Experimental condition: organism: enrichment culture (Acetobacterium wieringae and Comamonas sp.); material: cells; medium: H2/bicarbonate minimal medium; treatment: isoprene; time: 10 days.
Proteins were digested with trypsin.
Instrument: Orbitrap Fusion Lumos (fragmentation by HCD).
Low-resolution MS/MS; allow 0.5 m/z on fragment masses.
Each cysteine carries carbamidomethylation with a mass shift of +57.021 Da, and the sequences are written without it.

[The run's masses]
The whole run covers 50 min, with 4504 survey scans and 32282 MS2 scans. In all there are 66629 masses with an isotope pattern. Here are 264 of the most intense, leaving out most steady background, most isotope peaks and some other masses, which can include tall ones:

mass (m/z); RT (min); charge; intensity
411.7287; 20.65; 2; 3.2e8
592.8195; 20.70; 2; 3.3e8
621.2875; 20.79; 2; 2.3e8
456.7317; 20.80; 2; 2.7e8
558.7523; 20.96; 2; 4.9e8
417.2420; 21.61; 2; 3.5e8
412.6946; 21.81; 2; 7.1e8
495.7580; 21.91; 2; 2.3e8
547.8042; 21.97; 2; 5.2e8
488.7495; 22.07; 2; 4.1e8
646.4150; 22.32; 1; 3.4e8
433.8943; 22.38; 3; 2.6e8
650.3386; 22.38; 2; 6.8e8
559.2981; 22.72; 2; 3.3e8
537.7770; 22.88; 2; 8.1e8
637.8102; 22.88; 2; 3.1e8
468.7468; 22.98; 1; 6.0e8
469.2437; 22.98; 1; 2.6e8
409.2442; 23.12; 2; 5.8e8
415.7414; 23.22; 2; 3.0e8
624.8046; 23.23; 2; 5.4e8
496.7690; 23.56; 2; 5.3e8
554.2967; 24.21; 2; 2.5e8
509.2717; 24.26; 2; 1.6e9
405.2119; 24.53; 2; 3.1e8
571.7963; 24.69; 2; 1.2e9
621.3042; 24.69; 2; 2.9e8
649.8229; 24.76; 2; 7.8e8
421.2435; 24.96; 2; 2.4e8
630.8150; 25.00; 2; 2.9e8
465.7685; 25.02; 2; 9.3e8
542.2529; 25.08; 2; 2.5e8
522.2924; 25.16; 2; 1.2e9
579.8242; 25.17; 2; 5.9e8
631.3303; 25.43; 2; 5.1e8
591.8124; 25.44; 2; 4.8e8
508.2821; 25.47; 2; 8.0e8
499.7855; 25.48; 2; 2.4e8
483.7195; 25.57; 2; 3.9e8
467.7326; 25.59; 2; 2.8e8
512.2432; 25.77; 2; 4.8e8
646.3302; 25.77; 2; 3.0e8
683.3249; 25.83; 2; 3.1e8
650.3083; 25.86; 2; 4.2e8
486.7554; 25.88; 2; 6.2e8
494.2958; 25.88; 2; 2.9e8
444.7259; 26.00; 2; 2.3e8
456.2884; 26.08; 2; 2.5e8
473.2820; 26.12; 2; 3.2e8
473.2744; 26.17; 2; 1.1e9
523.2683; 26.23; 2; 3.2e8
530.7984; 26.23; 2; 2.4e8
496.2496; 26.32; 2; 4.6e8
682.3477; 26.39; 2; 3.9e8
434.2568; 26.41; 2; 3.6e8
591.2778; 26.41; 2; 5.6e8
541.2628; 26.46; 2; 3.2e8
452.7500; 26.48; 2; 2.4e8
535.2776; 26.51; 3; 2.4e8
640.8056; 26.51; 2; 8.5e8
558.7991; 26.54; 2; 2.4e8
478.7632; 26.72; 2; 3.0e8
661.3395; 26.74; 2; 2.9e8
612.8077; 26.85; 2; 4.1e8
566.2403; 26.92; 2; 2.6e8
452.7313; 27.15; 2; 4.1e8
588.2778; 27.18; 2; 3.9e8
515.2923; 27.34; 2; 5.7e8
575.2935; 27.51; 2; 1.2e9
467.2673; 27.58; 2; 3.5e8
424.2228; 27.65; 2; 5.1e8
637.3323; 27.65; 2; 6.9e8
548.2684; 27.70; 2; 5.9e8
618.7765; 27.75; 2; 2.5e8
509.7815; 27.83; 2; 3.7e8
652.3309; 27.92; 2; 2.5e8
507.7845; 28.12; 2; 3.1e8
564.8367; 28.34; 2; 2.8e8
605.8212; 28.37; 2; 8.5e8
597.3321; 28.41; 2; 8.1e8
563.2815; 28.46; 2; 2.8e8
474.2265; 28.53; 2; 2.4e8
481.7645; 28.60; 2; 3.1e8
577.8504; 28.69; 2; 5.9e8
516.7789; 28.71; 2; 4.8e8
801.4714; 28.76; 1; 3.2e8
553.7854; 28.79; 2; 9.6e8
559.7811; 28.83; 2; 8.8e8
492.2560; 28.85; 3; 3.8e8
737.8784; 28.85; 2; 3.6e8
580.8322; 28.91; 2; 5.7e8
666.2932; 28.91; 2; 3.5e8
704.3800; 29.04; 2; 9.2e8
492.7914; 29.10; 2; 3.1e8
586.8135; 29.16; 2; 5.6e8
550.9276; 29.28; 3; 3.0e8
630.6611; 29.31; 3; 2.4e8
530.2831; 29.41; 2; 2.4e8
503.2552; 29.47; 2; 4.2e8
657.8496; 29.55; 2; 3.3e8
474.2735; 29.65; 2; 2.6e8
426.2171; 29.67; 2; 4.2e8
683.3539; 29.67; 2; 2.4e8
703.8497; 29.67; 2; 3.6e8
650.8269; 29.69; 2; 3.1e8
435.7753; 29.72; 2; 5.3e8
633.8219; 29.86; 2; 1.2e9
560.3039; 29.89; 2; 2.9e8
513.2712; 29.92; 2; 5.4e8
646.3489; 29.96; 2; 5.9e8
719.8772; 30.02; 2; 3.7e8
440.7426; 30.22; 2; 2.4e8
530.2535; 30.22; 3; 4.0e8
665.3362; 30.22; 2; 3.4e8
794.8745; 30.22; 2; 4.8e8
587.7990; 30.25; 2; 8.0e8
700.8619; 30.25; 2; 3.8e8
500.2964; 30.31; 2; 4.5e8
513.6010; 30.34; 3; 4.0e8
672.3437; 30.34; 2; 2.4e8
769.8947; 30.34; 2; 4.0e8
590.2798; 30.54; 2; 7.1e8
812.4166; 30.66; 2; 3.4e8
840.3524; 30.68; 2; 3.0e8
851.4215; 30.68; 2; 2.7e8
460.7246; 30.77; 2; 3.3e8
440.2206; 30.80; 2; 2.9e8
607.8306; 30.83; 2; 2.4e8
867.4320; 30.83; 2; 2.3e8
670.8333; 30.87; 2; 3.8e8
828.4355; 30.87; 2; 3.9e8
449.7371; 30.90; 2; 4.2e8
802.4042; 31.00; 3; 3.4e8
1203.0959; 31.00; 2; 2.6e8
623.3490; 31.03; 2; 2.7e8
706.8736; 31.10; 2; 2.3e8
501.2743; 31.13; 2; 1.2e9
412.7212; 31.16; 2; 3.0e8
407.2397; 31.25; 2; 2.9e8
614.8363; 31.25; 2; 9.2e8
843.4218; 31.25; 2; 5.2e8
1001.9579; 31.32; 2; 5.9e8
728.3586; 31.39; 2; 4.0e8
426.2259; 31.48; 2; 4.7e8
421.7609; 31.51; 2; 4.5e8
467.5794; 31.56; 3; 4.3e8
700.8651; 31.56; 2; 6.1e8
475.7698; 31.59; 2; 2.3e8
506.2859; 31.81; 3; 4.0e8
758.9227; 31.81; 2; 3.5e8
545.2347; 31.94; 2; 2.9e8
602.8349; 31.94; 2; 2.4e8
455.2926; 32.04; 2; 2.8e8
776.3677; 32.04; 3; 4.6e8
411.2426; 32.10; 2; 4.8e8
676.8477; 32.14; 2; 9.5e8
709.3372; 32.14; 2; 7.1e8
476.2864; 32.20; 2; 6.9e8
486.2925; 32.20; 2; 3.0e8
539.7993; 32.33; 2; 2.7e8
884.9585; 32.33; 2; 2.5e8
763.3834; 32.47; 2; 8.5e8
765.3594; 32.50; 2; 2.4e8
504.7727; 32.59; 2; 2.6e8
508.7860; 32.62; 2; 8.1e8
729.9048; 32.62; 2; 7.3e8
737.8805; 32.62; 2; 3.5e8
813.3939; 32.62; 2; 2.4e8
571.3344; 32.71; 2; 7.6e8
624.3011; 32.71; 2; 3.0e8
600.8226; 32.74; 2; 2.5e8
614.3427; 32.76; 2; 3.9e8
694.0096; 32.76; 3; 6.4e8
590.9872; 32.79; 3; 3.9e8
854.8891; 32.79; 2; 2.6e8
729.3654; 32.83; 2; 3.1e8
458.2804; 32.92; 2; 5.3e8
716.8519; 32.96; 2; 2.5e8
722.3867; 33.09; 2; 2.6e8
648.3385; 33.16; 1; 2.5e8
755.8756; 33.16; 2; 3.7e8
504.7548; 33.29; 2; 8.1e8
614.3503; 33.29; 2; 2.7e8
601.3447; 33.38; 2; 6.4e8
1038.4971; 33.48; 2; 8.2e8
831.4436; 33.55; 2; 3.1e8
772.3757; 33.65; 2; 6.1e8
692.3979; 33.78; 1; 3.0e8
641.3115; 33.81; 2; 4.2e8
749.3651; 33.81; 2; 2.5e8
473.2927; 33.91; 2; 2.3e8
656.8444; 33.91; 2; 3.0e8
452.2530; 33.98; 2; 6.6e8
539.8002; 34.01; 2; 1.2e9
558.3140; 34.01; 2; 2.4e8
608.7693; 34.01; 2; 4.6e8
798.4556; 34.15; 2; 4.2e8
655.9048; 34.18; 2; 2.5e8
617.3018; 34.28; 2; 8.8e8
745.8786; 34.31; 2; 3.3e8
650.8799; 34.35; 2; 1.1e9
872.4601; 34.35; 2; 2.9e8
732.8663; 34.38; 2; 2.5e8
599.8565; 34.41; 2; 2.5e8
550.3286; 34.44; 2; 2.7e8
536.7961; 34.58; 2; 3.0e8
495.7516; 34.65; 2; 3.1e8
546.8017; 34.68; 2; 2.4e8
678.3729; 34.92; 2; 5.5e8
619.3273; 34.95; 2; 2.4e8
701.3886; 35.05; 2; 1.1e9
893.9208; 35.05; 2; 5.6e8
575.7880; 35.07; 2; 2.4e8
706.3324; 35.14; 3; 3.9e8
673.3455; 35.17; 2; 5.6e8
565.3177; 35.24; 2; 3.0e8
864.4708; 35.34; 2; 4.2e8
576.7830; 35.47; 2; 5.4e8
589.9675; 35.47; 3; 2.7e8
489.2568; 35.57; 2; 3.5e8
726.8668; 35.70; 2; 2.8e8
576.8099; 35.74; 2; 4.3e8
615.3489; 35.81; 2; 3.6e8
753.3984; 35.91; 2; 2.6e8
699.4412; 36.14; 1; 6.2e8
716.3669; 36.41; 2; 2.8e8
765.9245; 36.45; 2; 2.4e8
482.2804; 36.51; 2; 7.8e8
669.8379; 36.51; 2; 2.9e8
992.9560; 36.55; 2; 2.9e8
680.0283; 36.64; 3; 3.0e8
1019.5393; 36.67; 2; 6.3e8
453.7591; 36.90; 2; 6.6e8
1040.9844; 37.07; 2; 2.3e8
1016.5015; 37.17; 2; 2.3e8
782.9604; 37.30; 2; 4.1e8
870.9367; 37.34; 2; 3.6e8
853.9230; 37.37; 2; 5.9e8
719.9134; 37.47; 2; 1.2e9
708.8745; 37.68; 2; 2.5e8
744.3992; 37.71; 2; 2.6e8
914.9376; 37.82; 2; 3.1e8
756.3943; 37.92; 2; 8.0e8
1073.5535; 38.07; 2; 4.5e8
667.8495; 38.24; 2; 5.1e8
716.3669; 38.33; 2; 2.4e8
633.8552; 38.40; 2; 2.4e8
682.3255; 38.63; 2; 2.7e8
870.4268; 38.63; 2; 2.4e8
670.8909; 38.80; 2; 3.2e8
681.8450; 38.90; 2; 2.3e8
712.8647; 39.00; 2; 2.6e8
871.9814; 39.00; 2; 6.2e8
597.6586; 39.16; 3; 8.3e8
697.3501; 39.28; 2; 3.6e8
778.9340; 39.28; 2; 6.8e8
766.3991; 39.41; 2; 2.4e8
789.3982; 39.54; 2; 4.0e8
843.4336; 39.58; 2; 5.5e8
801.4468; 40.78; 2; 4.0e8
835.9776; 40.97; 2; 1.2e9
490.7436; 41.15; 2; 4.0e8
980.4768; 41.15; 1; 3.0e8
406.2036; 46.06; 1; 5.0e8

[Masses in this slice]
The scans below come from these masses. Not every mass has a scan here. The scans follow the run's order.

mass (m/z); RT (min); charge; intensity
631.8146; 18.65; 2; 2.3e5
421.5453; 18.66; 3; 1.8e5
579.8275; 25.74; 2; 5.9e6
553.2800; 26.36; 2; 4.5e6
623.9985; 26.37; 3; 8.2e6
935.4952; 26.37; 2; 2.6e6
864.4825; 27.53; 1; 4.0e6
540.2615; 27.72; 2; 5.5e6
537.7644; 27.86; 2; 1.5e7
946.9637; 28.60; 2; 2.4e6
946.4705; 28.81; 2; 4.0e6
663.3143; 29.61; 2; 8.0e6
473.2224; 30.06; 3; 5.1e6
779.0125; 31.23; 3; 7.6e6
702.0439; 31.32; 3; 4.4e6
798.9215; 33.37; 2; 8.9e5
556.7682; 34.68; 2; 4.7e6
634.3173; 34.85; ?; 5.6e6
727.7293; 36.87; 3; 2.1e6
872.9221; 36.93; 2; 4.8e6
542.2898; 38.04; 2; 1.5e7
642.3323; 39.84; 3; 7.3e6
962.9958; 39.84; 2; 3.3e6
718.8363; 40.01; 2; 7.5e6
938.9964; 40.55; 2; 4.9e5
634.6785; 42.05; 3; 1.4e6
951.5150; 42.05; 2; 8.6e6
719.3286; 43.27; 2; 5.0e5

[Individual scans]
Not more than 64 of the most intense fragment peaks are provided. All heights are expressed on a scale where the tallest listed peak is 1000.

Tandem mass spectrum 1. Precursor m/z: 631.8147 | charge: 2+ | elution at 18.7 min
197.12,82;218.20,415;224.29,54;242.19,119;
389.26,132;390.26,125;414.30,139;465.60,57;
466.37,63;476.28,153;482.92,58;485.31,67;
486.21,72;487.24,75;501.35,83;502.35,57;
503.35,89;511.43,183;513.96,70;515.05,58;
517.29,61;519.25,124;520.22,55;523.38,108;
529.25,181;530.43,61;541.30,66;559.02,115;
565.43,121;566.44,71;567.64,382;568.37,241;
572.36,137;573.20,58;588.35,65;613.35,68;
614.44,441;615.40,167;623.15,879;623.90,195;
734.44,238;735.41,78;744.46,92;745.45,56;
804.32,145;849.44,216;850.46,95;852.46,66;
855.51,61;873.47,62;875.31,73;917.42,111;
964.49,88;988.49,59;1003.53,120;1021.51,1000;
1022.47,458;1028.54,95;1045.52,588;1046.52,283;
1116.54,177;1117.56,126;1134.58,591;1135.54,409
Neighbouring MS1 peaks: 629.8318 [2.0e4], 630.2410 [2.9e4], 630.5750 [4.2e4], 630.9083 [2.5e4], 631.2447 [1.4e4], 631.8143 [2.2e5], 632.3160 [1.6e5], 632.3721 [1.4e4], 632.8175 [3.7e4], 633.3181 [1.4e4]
Annotation: [(218.20, "y2 +AK"), (390.26, "y4 +GD"), (519.25, "y5 +E"), (734.44, "y7 +SK"), (849.44, "y8 +D"), (964.49, "y9 +D"), (482.92, "y9++"), (1021.51, "y10 +G"), (1134.58, "y11 +L"), (567.64, "y11++"), (242.19, "b2 +KL"), (414.30, "b4 +GD"), (529.25, "b5 +D"), (744.46, "b7 +SK"), (873.47, "b8 +E"), (1045.52, "b10 +GD"), (523.38, "b10++"), (1116.54, "b11 +A"), (1003.53, "y10-H2O"), (224.29, "b2-H2O"), (855.51, "b8-H2O"), (1028.54, "b10-NH3"), (501.35, "a5"), (588.35, "a6"), (511.43, "y10++ or b5-H2O"), (559.02, "b11++ or y11-H2O++"), (623.15, "parent-H2O++"), (520.22, "y5 isotope"), (530.43, "b5 isotope"), (735.41, "y7 isotope"), (745.45, "b7 isotope"), (850.46, "y8 isotope"), (1022.47, "y10 isotope"), (1046.52, "b10 isotope"), (1135.54, "y11 isotope")]
Candidate: KLGDDSKEGDAK, 99%

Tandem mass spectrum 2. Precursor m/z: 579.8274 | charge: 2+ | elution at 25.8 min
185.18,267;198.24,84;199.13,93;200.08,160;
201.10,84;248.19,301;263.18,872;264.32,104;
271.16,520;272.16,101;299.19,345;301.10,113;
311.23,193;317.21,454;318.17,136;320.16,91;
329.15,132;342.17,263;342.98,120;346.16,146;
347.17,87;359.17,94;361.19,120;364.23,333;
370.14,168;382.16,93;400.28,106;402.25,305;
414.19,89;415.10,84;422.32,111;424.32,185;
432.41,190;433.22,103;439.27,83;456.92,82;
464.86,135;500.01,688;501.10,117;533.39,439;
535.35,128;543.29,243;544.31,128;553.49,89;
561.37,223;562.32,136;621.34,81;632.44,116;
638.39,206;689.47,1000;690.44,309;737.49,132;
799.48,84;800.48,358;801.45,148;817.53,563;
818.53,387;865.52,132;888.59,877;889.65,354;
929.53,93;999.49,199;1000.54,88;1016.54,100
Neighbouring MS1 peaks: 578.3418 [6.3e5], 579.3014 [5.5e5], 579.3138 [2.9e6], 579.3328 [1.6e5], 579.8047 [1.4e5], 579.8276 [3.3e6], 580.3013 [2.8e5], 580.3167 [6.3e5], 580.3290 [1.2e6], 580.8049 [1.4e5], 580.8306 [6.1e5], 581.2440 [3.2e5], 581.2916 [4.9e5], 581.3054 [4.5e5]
Annotation: [(248.19, "y2 +TK"), (361.19, "y3 +I"), (432.41, "y4 +A"), (533.39, "y5 +T"), (632.44, "y6 +V"), (689.47, "y7 +G"), (817.53, "y8 +Q"), (888.59, "y9 +A"), (1016.54, "y10 +Q"), (271.16, "b3 +AAQ"), (342.17, "b4 +A"), (799.48, "y8-H2O"), (690.44, "y7 isotope"), (889.65, "y9 isotope")]
Candidate: AAQAQGVTAITK, 99%

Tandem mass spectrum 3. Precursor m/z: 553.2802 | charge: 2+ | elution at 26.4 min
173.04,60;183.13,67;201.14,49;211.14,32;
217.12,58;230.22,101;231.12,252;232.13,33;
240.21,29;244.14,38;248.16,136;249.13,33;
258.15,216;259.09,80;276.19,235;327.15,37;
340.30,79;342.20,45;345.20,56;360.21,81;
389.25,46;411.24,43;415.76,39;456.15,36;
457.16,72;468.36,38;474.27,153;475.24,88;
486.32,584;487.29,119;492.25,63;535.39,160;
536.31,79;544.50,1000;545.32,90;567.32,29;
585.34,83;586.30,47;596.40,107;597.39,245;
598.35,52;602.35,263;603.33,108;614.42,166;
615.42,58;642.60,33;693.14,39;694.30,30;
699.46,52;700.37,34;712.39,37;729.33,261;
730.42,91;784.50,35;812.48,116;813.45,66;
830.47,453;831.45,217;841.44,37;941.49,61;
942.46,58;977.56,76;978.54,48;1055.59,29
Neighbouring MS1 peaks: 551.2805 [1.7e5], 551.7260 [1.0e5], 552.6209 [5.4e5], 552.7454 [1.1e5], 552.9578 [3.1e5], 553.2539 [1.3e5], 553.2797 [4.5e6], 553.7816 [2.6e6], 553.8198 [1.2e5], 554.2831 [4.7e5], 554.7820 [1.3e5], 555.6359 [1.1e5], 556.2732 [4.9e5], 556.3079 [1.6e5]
Annotation: [(389.25, "y3 +IEK"), (486.32, "y4 +P"), (614.42, "y5 +Q"), (729.33, "y6 +D"), (830.47, "y7 +T"), (977.56, "y8 +F"), (492.25, "b4"), (468.36, "y4-H2O"), (596.40, "y5-H2O"), (597.39, "y5-NH3"), (712.39, "y6-NH3"), (360.21, "b3-NH3"), (474.27, "b4-H2O"), (602.35, "b5-H2O"), (699.46, "b6-H2O"), (941.49, "b8-H2O"), (248.16, "a2"), (258.15, "b2-H2O or y2-H2O"), (276.19, "b2 or y2"), (812.48, "b7-H2O or y7-H2O"), (544.50, "parent-H2O++"), (487.29, "y4 isotope"), (598.35, "y5-NH3 isotope"), (615.42, "y5 isotope"), (730.42, "y6 isotope"), (831.45, "y7 isotope"), (978.54, "y8 isotope")]
Candidate: QFTDQPIEK, 99%

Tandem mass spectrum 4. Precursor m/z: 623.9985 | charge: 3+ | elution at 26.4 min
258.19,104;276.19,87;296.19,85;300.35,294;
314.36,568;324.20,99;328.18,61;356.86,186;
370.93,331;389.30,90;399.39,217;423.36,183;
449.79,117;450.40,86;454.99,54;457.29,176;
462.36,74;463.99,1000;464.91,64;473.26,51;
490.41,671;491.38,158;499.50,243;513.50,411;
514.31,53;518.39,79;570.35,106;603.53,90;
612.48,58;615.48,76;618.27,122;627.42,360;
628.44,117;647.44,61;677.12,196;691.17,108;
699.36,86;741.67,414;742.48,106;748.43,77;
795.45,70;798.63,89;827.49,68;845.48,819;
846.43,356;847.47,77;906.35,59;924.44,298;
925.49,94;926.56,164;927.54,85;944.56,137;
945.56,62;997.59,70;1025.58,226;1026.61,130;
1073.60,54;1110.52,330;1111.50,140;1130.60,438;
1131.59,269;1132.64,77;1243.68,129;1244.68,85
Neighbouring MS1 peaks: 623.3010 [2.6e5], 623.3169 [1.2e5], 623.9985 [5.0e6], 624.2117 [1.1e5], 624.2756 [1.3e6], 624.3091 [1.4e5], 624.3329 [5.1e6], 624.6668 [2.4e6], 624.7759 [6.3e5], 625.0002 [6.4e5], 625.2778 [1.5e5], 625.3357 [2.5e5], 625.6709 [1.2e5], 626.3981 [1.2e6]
Annotation: [(276.19, "y2 +EK"), (389.30, "y3 +L"), (518.39, "y4 +E"), (647.44, "y5 +E"), (324.20, "y5++"), (748.43, "y6 +T"), (845.48, "y7 +P"), (423.36, "y7++"), (944.56, "y8 +V"), (1073.60, "y9 +E"), (1130.60, "y10 +G"), (1243.68, "y11 +L"), (691.17, "y12++ +H"), (490.41, "b4"), (627.42, "b5 +H"), (314.36, "b5++"), (370.93, "b6++ +L"), (399.39, "b7++ +G"), (926.56, "b8 +E"), (463.99, "b8++"), (1025.58, "b9 +V"), (513.50, "b9++"), (612.48, "b11++ +PT"), (677.12, "b12++ +E"), (741.67, "b13++ +E"), (258.19, "y2-H2O"), (827.49, "y7-H2O"), (603.53, "b11-H2O++"), (462.36, "a4"), (618.27, "parent-H2O+++"), (491.38, "b4 isotope"), (628.44, "b5 isotope"), (846.43, "y7 isotope"), (927.54, "b8 isotope"), (945.56, "y8 isotope"), (1026.61, "b9 isotope"), (1131.59, "y10 isotope"), (1244.68, "y11 isotope")]
Candidate: RPVHHLGEVPTEELEK, 99%

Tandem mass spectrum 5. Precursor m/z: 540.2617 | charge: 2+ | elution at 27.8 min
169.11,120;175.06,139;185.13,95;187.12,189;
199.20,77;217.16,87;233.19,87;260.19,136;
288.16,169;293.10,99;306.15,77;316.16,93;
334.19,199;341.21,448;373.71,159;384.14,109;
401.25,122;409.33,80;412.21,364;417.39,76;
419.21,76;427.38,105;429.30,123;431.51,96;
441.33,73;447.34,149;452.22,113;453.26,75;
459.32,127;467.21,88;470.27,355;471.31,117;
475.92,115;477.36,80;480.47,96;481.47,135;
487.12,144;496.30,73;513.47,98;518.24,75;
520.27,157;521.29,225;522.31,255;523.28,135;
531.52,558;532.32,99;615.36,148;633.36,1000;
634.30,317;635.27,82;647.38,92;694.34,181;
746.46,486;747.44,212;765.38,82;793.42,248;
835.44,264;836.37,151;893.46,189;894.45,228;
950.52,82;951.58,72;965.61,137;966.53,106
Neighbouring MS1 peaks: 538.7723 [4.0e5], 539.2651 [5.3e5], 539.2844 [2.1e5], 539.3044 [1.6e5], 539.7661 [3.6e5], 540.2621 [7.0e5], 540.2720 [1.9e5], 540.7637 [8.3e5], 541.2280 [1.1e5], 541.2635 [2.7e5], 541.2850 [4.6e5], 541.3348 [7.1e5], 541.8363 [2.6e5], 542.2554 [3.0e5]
Annotation: [(341.21, "y3 +GHK"), (470.27, "y4 +E"), (633.36, "y5 +Y"), (746.46, "y6 +L"), (373.71, "y6++"), (893.46, "y7 +F"), (950.52, "y8 +G"), (475.92, "y8++"), (187.12, "b2 +EG"), (334.19, "b3 +F"), (452.22, "y4-H2O"), (615.36, "y5-H2O"), (169.11, "b2-H2O"), (316.16, "b3-H2O"), (429.30, "b4-H2O"), (306.15, "a3"), (419.21, "a4"), (447.34, "b4 or y7++"), (531.52, "parent-H2O++"), (471.31, "y4 isotope"), (634.30, "y5 isotope"), (747.44, "y6 isotope")]
Candidate: EGFLYEGHK, 99%

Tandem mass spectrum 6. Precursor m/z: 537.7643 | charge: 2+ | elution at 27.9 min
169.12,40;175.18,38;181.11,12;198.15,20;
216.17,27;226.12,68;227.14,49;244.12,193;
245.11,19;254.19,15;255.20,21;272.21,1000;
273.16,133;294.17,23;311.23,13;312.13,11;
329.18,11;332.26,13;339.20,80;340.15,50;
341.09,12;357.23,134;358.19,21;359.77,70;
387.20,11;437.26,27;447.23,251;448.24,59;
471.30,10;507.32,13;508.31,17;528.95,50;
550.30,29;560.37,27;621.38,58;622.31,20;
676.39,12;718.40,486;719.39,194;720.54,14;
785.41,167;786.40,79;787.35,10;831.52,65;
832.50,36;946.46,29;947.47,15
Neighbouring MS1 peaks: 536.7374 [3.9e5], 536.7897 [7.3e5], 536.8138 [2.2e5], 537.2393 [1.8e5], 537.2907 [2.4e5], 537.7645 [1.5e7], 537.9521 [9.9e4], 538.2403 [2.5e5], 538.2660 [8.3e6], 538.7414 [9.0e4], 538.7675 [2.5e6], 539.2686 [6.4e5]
Annotation: [(175.18, "y1 +R"), (272.21, "y2 +P"), (387.20, "y3 +D"), (550.30, "y4 +Y"), (621.38, "y5 +A"), (718.40, "y6 +P"), (359.77, "y6++"), (831.52, "y7 +L"), (946.46, "y8 +D"), (244.12, "b2 +QD"), (357.23, "b3 +L"), (255.20, "y2-NH3"), (226.12, "b2-H2O"), (339.20, "b3-H2O"), (437.26, "b4-NH3"), (507.32, "b5-H2O"), (785.41, "b7-H2O"), (216.17, "a2"), (528.95, "parent-H2O++"), (358.19, "b3 isotope"), (622.31, "y5 isotope"), (719.39, "y6 isotope"), (832.50, "y7 isotope"), (947.47, "y8 isotope")]
Candidate: QDLPAYDPR, 99%

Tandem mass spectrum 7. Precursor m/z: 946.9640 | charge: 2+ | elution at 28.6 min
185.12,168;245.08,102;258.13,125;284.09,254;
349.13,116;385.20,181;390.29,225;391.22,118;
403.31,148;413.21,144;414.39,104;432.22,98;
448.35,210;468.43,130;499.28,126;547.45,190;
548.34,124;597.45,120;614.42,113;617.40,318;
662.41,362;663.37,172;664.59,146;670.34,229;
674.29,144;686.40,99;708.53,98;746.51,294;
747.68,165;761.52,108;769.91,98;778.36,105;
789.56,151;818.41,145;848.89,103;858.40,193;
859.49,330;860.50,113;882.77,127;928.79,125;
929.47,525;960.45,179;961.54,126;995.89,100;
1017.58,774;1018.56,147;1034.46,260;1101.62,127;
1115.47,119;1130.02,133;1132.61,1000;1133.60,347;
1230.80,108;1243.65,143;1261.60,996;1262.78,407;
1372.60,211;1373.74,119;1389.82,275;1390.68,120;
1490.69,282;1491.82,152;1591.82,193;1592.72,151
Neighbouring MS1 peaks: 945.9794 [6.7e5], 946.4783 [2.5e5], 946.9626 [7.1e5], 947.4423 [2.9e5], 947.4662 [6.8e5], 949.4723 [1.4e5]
Annotation: [(390.29, "y3 +QSR"), (617.40, "y5 +NI"), (746.51, "y6 +E"), (859.49, "y7 +I"), (960.45, "y8 +T"), (1017.58, "y9 +G"), (1132.61, "y10 +N(+0.98)"), (1261.60, "y11 +E"), (1389.82, "y12 +Q"), (1490.69, "y13 +T"), (1591.82, "y14 +T"), (403.31, "b4"), (761.52, "b7 +TQE"), (1034.46, "b10 +N(+0.98)GT"), (1390.68, "b13 +IEN"), (245.08, "y2-NH3"), (1243.65, "y11-H2O"), (385.20, "b4-H2O"), (614.42, "b6-H2O"), (858.40, "b8-H2O"), (1372.60, "b13-H2O or y12-NH3"), (747.68, "y6 isotope"), (860.50, "y7 isotope"), (961.54, "y8 isotope"), (1018.56, "y9 isotope"), (1133.60, "y10 isotope"), (1262.78, "y11 isotope"), (1491.82, "y13 isotope"), (1592.72, "y14 isotope")]
Candidate: TSITTQEN(+0.98)GTIENIQSR, 95%

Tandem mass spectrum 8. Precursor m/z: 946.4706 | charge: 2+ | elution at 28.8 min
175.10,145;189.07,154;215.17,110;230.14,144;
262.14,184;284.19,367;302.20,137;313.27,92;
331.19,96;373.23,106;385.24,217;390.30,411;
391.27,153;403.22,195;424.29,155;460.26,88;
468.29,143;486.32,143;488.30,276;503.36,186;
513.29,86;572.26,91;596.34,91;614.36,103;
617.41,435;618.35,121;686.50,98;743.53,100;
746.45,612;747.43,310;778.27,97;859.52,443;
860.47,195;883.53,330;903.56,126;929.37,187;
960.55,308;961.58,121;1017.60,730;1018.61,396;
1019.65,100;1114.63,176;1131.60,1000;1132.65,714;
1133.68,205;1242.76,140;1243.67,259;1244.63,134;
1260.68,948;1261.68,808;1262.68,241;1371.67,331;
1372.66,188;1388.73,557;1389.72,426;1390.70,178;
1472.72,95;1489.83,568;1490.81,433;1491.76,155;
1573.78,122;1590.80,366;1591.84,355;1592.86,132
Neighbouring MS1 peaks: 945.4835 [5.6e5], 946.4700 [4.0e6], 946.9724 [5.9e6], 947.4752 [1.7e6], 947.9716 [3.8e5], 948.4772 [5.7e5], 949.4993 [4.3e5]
Relative to scan 7, this peptide measures about 0.99 Da lighter. The peaks in common include that scan's b4, y3, y5, y6, y7, y8 and y9.
Annotation: [(175.10, "y1 +R"), (262.14, "y2 +S"), (390.30, "y3 +Q"), (503.36, "y4 +I"), (617.41, "y5 +N"), (746.45, "y6 +E"), (859.52, "y7 +I"), (960.55, "y8 +T"), (1017.60, "y9 +G"), (1131.60, "y10 +N"), (1260.68, "y11 +E"), (1388.73, "y12 +Q"), (1489.83, "y13 +T"), (1590.80, "y14 +T"), (189.07, "b2 +TS"), (302.20, "b3 +I"), (403.22, "b4 +T"), (373.23, "y3-NH3"), (1114.63, "y10-NH3"), (1242.76, "y11-H2O"), (1243.67, "y11-NH3"), (1472.72, "y13-NH3"), (1573.78, "y14-NH3"), (284.19, "b3-H2O"), (385.24, "b4-H2O"), (614.36, "b6-H2O"), (743.53, "b7-H2O"), (486.32, "b5-H2O or y4-NH3"), (1371.67, "b13-H2O or y12-NH3"), (391.27, "y3 isotope"), (618.35, "y5 isotope"), (747.43, "y6 isotope"), (860.47, "y7 isotope"), (961.58, "y8 isotope"), (1018.61, "y9 isotope"), (1132.65, "y10 isotope"), (1244.63, "y11-NH3 isotope"), (1261.68, "y11 isotope"), (1490.81, "y13 isotope"), (1591.84, "y14 isotope")]
Candidate: TSITTQENGTIENIQSR, 99%

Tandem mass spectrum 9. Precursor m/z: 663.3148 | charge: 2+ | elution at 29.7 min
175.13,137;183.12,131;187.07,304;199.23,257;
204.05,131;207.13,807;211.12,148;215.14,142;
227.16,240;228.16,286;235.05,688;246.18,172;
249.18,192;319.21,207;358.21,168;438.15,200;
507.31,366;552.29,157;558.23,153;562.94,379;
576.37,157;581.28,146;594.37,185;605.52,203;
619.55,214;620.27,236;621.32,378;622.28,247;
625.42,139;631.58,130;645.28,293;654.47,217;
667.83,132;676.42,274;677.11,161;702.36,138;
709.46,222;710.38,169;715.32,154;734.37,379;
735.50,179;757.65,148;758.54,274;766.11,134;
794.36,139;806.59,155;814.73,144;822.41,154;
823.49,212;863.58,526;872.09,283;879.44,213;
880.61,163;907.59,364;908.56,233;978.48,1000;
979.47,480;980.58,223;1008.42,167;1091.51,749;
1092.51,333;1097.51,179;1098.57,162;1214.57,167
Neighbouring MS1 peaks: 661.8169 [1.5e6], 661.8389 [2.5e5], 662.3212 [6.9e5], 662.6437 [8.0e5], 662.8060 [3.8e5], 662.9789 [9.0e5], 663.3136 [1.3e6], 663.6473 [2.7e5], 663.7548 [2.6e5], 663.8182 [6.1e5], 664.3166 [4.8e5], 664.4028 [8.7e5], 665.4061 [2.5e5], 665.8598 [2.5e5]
Annotation: [(204.05, "y2 +GK"), (319.21, "y3 +N(+0.98)"), (507.31, "y5 +ST"), (621.32, "y6 +N"), (734.37, "y7 +L"), (863.58, "y8 +E"), (978.48, "y9 +D"), (1091.51, "y10 +L"), (235.05, "b2 +AY"), (207.13, "a2"), (654.47, "parent-H2O++"), (735.50, "y7 isotope"), (979.47, "y9 isotope"), (1092.51, "y10 isotope")]
Candidate: AYLDELNSTN(+0.98)GK, 98%

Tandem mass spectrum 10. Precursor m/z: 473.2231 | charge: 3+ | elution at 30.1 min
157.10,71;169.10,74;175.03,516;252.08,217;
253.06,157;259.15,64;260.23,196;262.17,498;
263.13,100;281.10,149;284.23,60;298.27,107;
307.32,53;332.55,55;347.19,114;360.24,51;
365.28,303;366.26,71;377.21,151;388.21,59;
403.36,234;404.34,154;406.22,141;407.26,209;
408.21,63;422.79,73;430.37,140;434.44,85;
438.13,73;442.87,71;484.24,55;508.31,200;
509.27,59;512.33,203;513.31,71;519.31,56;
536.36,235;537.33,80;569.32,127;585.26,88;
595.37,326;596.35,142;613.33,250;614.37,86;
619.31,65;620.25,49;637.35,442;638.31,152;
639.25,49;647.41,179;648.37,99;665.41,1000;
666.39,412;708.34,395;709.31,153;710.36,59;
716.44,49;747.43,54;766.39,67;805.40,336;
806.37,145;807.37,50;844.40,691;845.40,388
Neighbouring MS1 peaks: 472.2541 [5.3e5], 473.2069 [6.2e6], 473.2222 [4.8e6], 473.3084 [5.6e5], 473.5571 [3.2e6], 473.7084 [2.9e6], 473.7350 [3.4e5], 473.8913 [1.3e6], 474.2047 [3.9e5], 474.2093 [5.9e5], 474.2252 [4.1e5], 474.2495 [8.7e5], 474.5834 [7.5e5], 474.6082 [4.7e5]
Annotation: [(175.03, "y1 +R"), (262.17, "y2 +S"), (377.21, "y3 +D"), (508.31, "y4 +M"), (637.35, "y5 +E"), (708.34, "y6 +A"), (805.40, "y7 +P"), (403.36, "y7++"), (252.08, "b2 +HN"), (365.28, "b3 +I"), (512.33, "b4 +F"), (613.33, "b5 +T"), (307.32, "b5++"), (157.10, "y1-H2O"), (360.24, "y3-NH3"), (619.31, "y5-H2O"), (595.37, "b5-H2O"), (366.26, "b3 isotope"), (509.27, "y4 isotope"), (513.31, "b4 isotope"), (614.37, "b5 isotope"), (638.31, "y5 isotope"), (709.31, "y6 isotope"), (806.37, "y7 isotope")]
Candidate: HNIFTPAEMDSR, 99%

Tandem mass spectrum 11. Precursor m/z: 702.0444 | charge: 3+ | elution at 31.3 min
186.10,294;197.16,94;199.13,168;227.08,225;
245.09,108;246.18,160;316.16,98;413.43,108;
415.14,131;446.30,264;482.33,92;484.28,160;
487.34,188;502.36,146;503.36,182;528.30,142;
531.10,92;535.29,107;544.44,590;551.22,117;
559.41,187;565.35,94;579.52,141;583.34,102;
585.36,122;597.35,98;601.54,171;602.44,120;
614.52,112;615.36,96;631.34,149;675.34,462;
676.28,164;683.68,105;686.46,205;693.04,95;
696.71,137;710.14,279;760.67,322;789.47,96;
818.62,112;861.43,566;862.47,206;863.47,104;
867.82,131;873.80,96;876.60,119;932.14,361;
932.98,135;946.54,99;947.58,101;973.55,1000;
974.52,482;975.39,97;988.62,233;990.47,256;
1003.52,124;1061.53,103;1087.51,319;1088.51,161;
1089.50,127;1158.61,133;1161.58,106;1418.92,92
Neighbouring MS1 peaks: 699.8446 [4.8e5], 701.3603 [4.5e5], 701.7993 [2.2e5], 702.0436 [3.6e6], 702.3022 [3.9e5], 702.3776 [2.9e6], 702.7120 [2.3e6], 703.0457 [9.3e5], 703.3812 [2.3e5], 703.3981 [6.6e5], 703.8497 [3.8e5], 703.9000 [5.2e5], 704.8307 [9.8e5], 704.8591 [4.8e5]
Annotation: [(246.18, "y2 +VK"), (446.30, "y4 +SL"), (559.41, "y5 +I"), (789.47, "y7 +DD"), (876.60, "y8 +S"), (973.55, "y9 +P"), (487.34, "y9++"), (551.22, "y10++ +K"), (1158.61, "y11 +G"), (1418.92, "y13 +PY"), (710.14, "y13++"), (760.67, "y14++ +T"), (932.14, "y17++ +EVD"), (988.62, "y18++ +I"), (186.10, "b3++ +KIE"), (585.36, "b5 +VD"), (686.46, "b6 +T"), (946.54, "b8 +PY"), (1003.52, "b9 +G"), (502.36, "b9++"), (873.80, "b16++"), (974.52, "y9 isotope")]
Candidate: KIEVDTPYGKPSDDISLVK, 99%

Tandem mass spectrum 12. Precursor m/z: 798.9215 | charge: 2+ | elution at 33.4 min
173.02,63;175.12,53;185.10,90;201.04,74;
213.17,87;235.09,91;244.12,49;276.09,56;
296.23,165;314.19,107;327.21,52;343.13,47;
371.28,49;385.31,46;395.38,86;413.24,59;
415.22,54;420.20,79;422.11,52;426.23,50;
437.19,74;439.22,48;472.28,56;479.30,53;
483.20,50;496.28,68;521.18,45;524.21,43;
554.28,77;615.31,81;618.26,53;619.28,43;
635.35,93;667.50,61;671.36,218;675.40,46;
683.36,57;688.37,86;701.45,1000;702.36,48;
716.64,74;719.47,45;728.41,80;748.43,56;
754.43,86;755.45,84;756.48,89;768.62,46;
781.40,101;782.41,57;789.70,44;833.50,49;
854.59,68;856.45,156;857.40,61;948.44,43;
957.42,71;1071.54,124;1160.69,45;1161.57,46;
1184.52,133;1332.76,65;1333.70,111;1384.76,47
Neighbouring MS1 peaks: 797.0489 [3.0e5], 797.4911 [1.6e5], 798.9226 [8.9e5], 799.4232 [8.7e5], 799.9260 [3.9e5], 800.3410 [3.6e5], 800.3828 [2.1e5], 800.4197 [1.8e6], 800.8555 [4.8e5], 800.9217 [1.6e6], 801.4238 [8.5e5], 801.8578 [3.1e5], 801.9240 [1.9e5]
Annotation: [(437.19, "y4"), (688.37, "y6 +HN"), (856.45, "y8 +PA"), (957.42, "y9 +T"), (479.30, "y9++"), (1071.54, "y10 +N"), (1184.52, "y11 +L"), (1384.76, "y13 +TV"), (213.17, "b2 +VL"), (314.19, "b3 +T"), (413.24, "b4 +V"), (1160.69, "b11"), (296.23, "b3-H2O"), (395.38, "b4-H2O"), (185.10, "a2"), (385.31, "a4"), (857.40, "y8 isotope")]
Candidate: VLTVLNTPAHNPTGY, 99%

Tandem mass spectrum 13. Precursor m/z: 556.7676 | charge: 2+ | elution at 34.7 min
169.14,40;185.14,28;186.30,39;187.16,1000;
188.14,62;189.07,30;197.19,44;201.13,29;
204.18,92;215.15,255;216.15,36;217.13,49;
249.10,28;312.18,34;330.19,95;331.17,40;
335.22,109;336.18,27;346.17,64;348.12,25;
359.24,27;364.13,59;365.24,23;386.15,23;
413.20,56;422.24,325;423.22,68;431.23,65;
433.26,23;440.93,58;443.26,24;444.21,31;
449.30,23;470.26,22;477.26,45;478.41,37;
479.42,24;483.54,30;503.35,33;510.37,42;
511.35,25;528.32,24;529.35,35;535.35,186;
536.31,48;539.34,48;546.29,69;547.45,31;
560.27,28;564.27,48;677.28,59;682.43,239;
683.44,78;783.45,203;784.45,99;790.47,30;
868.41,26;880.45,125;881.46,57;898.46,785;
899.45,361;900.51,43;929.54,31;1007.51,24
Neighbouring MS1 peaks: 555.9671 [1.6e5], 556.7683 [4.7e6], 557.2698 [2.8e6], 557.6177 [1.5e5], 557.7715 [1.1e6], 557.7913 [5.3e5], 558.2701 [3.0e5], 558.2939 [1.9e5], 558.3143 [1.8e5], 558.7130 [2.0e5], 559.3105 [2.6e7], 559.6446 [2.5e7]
Annotation: [(204.18, "y2 +GK"), (335.22, "y3 +M"), (422.24, "y4 +S"), (535.35, "y5 +I"), (682.43, "y6 +F"), (783.45, "y7 +T"), (898.46, "y8 +D"), (215.15, "b2 +DV"), (330.19, "b3 +D"), (431.23, "b4 +T"), (880.45, "y8-H2O"), (197.19, "b2-H2O"), (312.18, "b3-H2O"), (413.20, "b4-H2O"), (560.27, "b5-H2O"), (187.16, "a2"), (423.22, "y4 isotope"), (536.31, "y5 isotope"), (683.44, "y6 isotope"), (784.45, "y7 isotope"), (899.45, "y8 isotope")]
Candidate: DVDTFISMGK, 99%

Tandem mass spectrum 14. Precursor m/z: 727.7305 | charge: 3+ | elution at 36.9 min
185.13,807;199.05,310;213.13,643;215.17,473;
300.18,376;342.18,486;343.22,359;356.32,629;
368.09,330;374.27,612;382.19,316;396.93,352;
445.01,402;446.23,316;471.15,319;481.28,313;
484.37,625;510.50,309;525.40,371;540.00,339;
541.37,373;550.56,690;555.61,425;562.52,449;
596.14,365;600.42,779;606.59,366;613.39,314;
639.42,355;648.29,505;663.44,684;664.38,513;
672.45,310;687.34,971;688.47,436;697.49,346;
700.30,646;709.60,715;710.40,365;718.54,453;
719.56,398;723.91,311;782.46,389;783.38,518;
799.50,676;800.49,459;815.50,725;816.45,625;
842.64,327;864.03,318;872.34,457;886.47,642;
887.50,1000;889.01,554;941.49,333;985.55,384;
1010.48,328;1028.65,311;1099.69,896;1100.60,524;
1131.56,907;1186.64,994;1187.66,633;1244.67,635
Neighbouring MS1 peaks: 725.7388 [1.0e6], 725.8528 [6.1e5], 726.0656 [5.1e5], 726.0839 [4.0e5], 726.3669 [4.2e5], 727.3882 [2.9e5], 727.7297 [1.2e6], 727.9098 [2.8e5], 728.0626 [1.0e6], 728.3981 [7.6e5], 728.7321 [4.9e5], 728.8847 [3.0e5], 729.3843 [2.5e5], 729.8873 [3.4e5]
Annotation: [(687.34, "y7"), (887.50, "y9 +SI"), (1099.69, "y11 +PD"), (550.56, "y11++"), (1186.64, "y12 +S"), (799.50, "b7"), (648.29, "b12++"), (783.38, "b15++ +SIA"), (688.47, "y7 isotope"), (1100.60, "y11 isotope"), (1187.66, "y12 isotope")]
Candidate: EKLNLSNPVSPDSIADLAAVK, 90%

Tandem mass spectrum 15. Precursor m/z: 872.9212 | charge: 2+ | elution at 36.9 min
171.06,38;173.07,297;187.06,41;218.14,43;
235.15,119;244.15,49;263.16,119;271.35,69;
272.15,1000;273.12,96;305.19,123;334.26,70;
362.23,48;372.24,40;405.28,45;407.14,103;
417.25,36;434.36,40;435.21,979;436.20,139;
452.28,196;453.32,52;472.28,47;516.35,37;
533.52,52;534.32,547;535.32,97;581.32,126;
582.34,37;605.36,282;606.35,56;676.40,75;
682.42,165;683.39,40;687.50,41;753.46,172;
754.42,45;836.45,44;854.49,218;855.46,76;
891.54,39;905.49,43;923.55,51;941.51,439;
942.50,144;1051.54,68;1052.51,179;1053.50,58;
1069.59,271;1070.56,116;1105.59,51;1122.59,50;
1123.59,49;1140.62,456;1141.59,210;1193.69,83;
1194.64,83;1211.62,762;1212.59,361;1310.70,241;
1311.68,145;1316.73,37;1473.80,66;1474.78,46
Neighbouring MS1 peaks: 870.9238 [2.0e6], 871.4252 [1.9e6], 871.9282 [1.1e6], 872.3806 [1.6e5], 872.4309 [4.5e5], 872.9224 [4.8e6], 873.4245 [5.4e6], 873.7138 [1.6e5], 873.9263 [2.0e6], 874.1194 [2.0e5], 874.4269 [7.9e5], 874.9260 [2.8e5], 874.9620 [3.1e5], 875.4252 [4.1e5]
Annotation: [(218.14, "y2 +AK"), (305.19, "y3 +S"), (452.28, "y4 +F"), (581.32, "y5 +E"), (682.42, "y6 +T"), (753.46, "y7 +A"), (854.49, "y8 +T"), (941.51, "y9 +S"), (1069.59, "y10 +Q"), (1140.62, "y11 +A"), (1211.62, "y12 +A"), (1310.70, "y13 +V"), (1473.80, "y14 +Y"), (173.07, "b1 +(+43.01)-E"), (272.15, "b2 +V"), (435.21, "b3 +Y"), (534.32, "b4 +V"), (605.36, "b5 +A"), (676.40, "b6 +A"), (891.54, "b8 +QS"), (434.36, "y4-H2O"), (836.45, "y8-H2O"), (923.55, "y9-H2O"), (1051.54, "y10-H2O"), (1052.51, "y10-NH3"), (1122.59, "y11-H2O"), (1193.69, "y12-H2O"), (417.25, "b3-H2O"), (516.35, "b4-H2O"), (244.15, "a2"), (407.14, "a3"), (436.20, "b3 isotope"), (453.32, "y4 isotope"), (582.34, "y5 isotope"), (683.39, "y6 isotope"), (754.42, "y7 isotope"), (855.46, "y8 isotope"), (942.50, "y9 isotope"), (1053.50, "y10-NH3 isotope"), (1070.56, "y10 isotope"), (1141.59, "y11 isotope"), (1212.59, "y12 isotope"), (1311.68, "y13 isotope"), (1474.78, "y14 isotope")]
Candidate: (+43.01)-EVYVAAQSTATEFSAK, 90%

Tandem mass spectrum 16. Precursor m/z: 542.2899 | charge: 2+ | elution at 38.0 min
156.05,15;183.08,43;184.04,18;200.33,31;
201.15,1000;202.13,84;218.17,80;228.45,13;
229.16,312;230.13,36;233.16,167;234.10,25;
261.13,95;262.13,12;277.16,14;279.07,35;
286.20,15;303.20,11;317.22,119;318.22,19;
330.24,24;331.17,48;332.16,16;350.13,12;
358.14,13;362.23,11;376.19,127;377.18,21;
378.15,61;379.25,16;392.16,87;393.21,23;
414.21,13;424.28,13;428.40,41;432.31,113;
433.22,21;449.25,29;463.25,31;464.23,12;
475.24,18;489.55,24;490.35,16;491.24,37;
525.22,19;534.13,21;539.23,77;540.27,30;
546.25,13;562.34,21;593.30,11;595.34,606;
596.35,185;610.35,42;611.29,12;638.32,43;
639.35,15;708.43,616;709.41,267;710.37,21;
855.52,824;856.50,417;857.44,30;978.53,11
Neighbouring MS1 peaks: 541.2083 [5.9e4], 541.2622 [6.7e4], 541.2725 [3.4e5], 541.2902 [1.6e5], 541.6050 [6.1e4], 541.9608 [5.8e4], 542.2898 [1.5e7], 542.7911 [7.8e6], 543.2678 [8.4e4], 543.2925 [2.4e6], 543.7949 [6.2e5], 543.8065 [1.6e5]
Annotation: [(218.17, "y2 +AK"), (317.22, "y3 +V"), (432.31, "y4 +D"), (595.34, "y5 +Y"), (708.43, "y6 +L"), (855.52, "y7 +F"), (428.40, "y7++"), (229.16, "b2 +DL"), (376.19, "b3 +F"), (201.15, "a2"), (377.18, "b3 isotope"), (433.22, "y4 isotope"), (596.35, "y5 isotope"), (709.41, "y6 isotope"), (856.50, "y7 isotope")]
Candidate: DLFLYDVAK, 99%

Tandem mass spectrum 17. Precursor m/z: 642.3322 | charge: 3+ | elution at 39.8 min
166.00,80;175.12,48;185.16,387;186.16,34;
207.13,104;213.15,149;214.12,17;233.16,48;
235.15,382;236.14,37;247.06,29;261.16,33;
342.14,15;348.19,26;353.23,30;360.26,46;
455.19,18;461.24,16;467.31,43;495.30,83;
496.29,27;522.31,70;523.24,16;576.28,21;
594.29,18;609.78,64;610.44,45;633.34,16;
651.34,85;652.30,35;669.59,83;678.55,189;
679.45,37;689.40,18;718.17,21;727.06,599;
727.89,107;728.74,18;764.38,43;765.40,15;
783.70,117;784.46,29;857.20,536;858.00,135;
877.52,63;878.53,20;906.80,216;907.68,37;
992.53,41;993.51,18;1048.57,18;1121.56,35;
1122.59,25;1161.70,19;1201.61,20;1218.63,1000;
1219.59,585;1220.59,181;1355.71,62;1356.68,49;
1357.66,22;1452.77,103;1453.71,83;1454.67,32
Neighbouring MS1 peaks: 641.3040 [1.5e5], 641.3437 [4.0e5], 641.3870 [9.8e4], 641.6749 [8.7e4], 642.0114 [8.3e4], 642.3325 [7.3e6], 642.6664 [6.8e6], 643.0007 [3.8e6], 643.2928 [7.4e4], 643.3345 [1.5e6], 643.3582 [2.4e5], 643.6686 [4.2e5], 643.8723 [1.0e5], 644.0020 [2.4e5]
Annotation: [(175.12, "y1 +R"), (522.31, "y4 +TMD"), (651.34, "y5 +E"), (764.38, "y6 +I"), (877.52, "y7 +L"), (992.53, "y8 +D"), (1121.56, "y9 +E"), (1218.63, "y10 +P"), (609.78, "y10++"), (1355.71, "y11 +H"), (678.55, "y11++"), (1452.77, "y12 +P"), (727.06, "y12++"), (783.70, "y13++ +L"), (857.20, "y14++ +F"), (906.80, "y15++ +V"), (213.15, "b2 +IV"), (360.26, "b3 +F"), (467.31, "b8++"), (1048.57, "b9 +D"), (1161.70, "b10 +L"), (1201.61, "y10-NH3"), (669.59, "y11-H2O++"), (185.16, "a2"), (523.24, "y4 isotope"), (652.30, "y5 isotope"), (765.40, "y6 isotope"), (878.53, "y7 isotope"), (993.51, "y8 isotope"), (1122.59, "y9 isotope"), (1219.59, "y10 isotope"), (1356.68, "y11 isotope"), (1453.71, "y12 isotope")]
Candidate: IVFLPHPEDLIETMDR, 99%

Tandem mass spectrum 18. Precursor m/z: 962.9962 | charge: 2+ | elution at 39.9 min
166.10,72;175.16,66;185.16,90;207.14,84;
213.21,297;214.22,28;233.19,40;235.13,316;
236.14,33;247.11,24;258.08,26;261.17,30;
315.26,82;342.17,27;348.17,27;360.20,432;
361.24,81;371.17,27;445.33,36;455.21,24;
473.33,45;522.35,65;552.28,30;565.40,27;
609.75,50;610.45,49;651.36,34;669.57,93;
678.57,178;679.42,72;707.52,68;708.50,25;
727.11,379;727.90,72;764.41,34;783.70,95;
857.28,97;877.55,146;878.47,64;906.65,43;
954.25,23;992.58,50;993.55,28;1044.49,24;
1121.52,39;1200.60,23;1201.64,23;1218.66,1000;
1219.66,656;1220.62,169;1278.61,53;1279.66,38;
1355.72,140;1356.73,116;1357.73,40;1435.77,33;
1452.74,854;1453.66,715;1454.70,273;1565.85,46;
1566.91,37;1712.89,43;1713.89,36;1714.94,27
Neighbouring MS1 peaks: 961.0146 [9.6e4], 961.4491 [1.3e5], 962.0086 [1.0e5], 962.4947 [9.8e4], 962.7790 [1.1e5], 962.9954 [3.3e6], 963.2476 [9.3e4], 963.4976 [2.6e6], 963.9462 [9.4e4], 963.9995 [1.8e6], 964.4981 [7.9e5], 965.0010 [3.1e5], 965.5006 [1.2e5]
Same neutral mass as scan 17, at another charge and at about the same time. The peaks in common include scan 17's y10, y11, y11++, y12, y12++, y13++, y14++ and y15++.
Annotation: [(175.16, "y1 +R"), (522.35, "y4 +TMD"), (651.36, "y5 +E"), (764.41, "y6 +I"), (877.55, "y7 +L"), (992.58, "y8 +D"), (1121.52, "y9 +E"), (1218.66, "y10 +P"), (1355.72, "y11 +H"), (678.57, "y11++"), (1452.74, "y12 +P"), (727.11, "y12++"), (1565.85, "y13 +L"), (783.70, "y13++"), (1712.89, "y14 +F"), (857.28, "y14++"), (906.65, "y15++ +V"), (213.21, "b2 +IV"), (360.20, "b3 +F"), (473.33, "b4 +L"), (707.52, "b6 +PH"), (1200.60, "y10-H2O"), (1201.64, "y10-NH3"), (669.57, "y11-H2O++"), (1435.77, "y12-NH3"), (342.17, "b3-H2O"), (185.16, "a2"), (445.33, "a4"), (954.25, "parent-H2O++"), (361.24, "b3 isotope"), (708.50, "b6 isotope"), (878.47, "y7 isotope"), (993.55, "y8 isotope"), (1219.66, "y10 isotope"), (1356.73, "y11 isotope"), (1453.66, "y12 isotope"), (1566.91, "y13 isotope"), (1713.89, "y14 isotope")]
Candidate: IVFLPHPEDLIETMDR, 99%

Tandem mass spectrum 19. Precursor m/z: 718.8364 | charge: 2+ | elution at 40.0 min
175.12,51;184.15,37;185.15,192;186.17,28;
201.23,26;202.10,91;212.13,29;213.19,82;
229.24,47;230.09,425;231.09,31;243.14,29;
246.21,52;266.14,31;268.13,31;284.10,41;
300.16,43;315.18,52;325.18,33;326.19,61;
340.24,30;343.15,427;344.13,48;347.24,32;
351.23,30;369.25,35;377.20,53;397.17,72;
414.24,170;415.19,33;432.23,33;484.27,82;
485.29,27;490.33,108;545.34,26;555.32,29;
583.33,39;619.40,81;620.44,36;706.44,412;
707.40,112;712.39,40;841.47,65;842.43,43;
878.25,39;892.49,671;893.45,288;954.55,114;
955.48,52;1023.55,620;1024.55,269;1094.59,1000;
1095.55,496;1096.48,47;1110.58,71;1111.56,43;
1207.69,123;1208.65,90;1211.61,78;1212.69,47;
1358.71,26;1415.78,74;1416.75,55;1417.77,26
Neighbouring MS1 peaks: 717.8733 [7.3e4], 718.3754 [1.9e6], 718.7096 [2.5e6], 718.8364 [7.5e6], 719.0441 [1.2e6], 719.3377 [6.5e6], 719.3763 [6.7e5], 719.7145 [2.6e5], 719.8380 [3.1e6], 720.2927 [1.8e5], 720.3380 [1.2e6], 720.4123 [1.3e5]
Annotation: [(175.12, "y1 +R"), (246.21, "y2 +A"), (377.20, "y3 +M"), (490.33, "y4 +L"), (619.40, "y5 +E"), (706.44, "y6 +S"), (892.49, "y7 +W"), (1023.55, "y8 +M"), (1094.59, "y9 +A"), (1207.69, "y10 +I"), (230.09, "b2 +ND"), (343.15, "b3 +I"), (414.24, "b4 +A"), (545.34, "b5 +M"), (229.24, "y2-NH3"), (212.13, "b2-H2O"), (213.19, "b2-NH3"), (325.18, "b3-H2O"), (326.19, "b3-NH3"), (397.17, "b4-NH3"), (202.10, "a2"), (315.18, "a3"), (415.19, "b4 isotope"), (620.44, "y5 isotope"), (707.40, "y6 isotope"), (893.45, "y7 isotope"), (1024.55, "y8 isotope"), (1095.55, "y9 isotope"), (1208.65, "y10 isotope")]
Candidate: NDIAMWSELMAR, 99%

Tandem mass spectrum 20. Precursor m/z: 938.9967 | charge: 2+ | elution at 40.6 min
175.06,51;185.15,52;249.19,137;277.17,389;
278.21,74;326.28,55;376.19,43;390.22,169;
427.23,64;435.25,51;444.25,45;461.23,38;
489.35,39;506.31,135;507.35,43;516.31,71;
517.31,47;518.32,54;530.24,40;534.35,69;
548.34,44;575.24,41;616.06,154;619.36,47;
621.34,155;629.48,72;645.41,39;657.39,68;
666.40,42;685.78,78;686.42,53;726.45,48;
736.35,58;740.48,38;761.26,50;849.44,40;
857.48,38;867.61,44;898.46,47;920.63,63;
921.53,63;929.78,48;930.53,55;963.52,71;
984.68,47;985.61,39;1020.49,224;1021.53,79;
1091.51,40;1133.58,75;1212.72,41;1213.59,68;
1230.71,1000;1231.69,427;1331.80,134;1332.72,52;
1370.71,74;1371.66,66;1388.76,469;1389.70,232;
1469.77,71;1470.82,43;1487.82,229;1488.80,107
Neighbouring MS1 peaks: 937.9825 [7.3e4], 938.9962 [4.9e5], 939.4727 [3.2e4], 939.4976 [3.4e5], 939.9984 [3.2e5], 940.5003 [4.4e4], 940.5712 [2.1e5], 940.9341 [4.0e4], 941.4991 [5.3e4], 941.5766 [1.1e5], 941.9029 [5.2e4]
Annotation: [(175.06, "y1 +R"), (506.31, "y4 +MSI"), (621.34, "y5 +D"), (736.35, "y6 +D"), (849.44, "y7 +L"), (963.52, "y8 +N"), (1020.49, "y9 +G"), (1133.58, "y10 +I"), (1230.71, "y11 +P"), (616.06, "y11++"), (1331.80, "y12 +T"), (666.40, "y12++"), (1388.76, "y13 +G"), (1487.82, "y14 +V"), (277.17, "b2 +LY"), (390.22, "b3 +I"), (489.35, "b4 +V"), (857.48, "b8"), (1212.72, "y11-H2O"), (1213.59, "y11-NH3"), (1370.71, "y13-H2O"), (1469.77, "y14-H2O"), (629.48, "b6-H2O"), (726.45, "b7-H2O"), (249.19, "a2"), (518.32, "a5"), (619.36, "a6"), (507.35, "y4 isotope"), (1021.53, "y9 isotope"), (1231.69, "y11 isotope"), (1332.72, "y12 isotope"), (1389.70, "y13 isotope"), (1488.80, "y14 isotope")]
Candidate: LYIVGTPIGNLDDMSIR, 99%

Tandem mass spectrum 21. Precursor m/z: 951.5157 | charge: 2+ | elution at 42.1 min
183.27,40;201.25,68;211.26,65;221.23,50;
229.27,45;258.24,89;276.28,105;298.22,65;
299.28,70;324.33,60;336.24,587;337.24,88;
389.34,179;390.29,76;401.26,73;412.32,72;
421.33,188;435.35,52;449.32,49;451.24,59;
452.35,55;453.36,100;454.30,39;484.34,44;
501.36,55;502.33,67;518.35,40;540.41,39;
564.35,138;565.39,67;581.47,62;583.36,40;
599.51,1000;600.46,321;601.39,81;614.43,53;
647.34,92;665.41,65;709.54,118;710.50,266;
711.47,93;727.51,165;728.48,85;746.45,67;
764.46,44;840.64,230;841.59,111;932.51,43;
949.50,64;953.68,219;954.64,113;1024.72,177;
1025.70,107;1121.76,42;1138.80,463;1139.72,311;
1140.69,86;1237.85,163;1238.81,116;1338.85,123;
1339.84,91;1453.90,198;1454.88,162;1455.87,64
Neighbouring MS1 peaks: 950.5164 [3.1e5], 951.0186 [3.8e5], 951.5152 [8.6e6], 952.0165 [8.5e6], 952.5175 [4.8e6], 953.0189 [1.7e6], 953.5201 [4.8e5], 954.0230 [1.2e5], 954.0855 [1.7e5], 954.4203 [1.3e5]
Annotation: [(276.28, "y2 +EK"), (389.34, "y3 +I"), (502.33, "y4 +I"), (599.51, "y5 +P"), (727.51, "y6 +Q"), (840.64, "y7 +L"), (953.68, "y8 +L"), (1024.72, "y9 +A"), (1138.80, "y10 +N"), (1237.85, "y11 +V"), (1338.85, "y12 +T"), (1453.90, "y13 +D"), (221.23, "b2 +YG"), (336.24, "b3 +D"), (449.32, "b4 +I"), (564.35, "b5 +D"), (665.41, "b6 +T"), (764.46, "b7 +V"), (949.50, "b9 +NA"), (258.24, "y2-H2O"), (484.34, "y4-H2O"), (581.47, "y5-H2O"), (709.54, "y6-H2O"), (710.50, "y6-NH3"), (1121.76, "y10-NH3"), (647.34, "b6-H2O"), (746.45, "b7-H2O"), (932.51, "b9-NH3"), (421.33, "a4"), (565.39, "b5 isotope"), (600.46, "y5 isotope"), (711.47, "y6-NH3 isotope"), (728.48, "y6 isotope"), (954.64, "y8 isotope"), (1025.70, "y9 isotope"), (1139.72, "y10 isotope"), (1238.81, "y11 isotope"), (1339.84, "y12 isotope"), (1454.88, "y13 isotope")]
Candidate: YGDIDTVNALLQPIIEK, 99%

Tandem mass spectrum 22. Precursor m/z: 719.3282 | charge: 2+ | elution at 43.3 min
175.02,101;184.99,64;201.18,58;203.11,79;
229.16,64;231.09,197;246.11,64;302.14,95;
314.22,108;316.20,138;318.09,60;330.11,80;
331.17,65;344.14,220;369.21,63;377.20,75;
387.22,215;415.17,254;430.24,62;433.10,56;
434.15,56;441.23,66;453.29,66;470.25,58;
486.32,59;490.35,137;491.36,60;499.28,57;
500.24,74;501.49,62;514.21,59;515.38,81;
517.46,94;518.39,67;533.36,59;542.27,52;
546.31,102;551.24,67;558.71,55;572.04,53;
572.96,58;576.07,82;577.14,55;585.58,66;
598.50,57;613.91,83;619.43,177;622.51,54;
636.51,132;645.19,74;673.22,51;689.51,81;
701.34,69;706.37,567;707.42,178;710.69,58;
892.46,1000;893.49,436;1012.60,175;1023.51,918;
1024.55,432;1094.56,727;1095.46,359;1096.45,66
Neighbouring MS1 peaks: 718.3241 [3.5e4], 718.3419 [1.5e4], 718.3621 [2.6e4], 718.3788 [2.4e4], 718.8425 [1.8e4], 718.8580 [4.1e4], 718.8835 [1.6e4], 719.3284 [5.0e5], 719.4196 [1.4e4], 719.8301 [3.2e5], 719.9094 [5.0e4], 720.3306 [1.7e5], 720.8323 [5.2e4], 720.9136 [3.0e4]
Compared with scan 19, this peptide measures about 0.98 Da heavier. The peaks in common include that scan's y2, y3, y4, y5, y6, y7, y8 and y9.
Annotation: [(175.02, "y1 +R"), (246.11, "y2 +A"), (377.20, "y3 +M"), (490.35, "y4 +L"), (619.43, "y5 +E"), (706.37, "y6 +S"), (892.46, "y7 +W"), (1023.51, "y8 +M"), (1094.56, "y9 +A"), (231.09, "b2 +N(+0.98)D"), (344.14, "b3 +I"), (415.17, "b4 +A"), (546.31, "b5 +M"), (229.16, "y2-NH3"), (203.11, "a2"), (316.20, "a3"), (387.22, "a4"), (491.36, "y4 isotope"), (707.42, "y6 isotope"), (893.49, "y7 isotope"), (1024.55, "y8 isotope"), (1095.46, "y9 isotope")]
Candidate: N(+0.98)DIAMWSELMAR, 98%

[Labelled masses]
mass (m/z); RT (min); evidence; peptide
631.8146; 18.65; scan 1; KLGDDSKEGDAK
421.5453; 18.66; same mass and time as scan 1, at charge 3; KLGDDSKEGDAK
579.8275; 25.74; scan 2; AAQAQGVTAITK
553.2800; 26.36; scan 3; QFTDQPIEK
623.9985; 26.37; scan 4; RPVHHLGEVPTEELEK
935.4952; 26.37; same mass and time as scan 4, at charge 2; RPVHHLGEVPTEELEK
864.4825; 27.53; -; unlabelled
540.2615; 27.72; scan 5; EGFLYEGHK
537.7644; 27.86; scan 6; QDLPAYDPR
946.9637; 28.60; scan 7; TSITTQEN(+0.98)GTIENIQSR
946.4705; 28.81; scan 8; TSITTQENGTIENIQSR
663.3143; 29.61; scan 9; AYLDELNSTN(+0.98)GK
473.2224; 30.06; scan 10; HNIFTPAEMDSR
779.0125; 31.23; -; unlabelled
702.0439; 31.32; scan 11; KIEVDTPYGKPSDDISLVK
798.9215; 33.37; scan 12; VLTVLNTPAHNPTGY
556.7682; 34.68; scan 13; DVDTFISMGK
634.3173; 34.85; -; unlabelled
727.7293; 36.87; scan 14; EKLNLSNPVSPDSIADLAAVK
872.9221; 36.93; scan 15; (+43.01)-EVYVAAQSTATEFSAK
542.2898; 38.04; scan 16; DLFLYDVAK
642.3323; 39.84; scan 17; IVFLPHPEDLIETMDR
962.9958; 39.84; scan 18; IVFLPHPEDLIETMDR
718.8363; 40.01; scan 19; NDIAMWSELMAR
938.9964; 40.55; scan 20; LYIVGTPIGNLDDMSIR
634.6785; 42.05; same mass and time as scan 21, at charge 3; YGDIDTVNALLQPIIEK
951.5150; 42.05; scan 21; YGDIDTVNALLQPIIEK
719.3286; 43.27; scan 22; N(+0.98)DIAMWSELMAR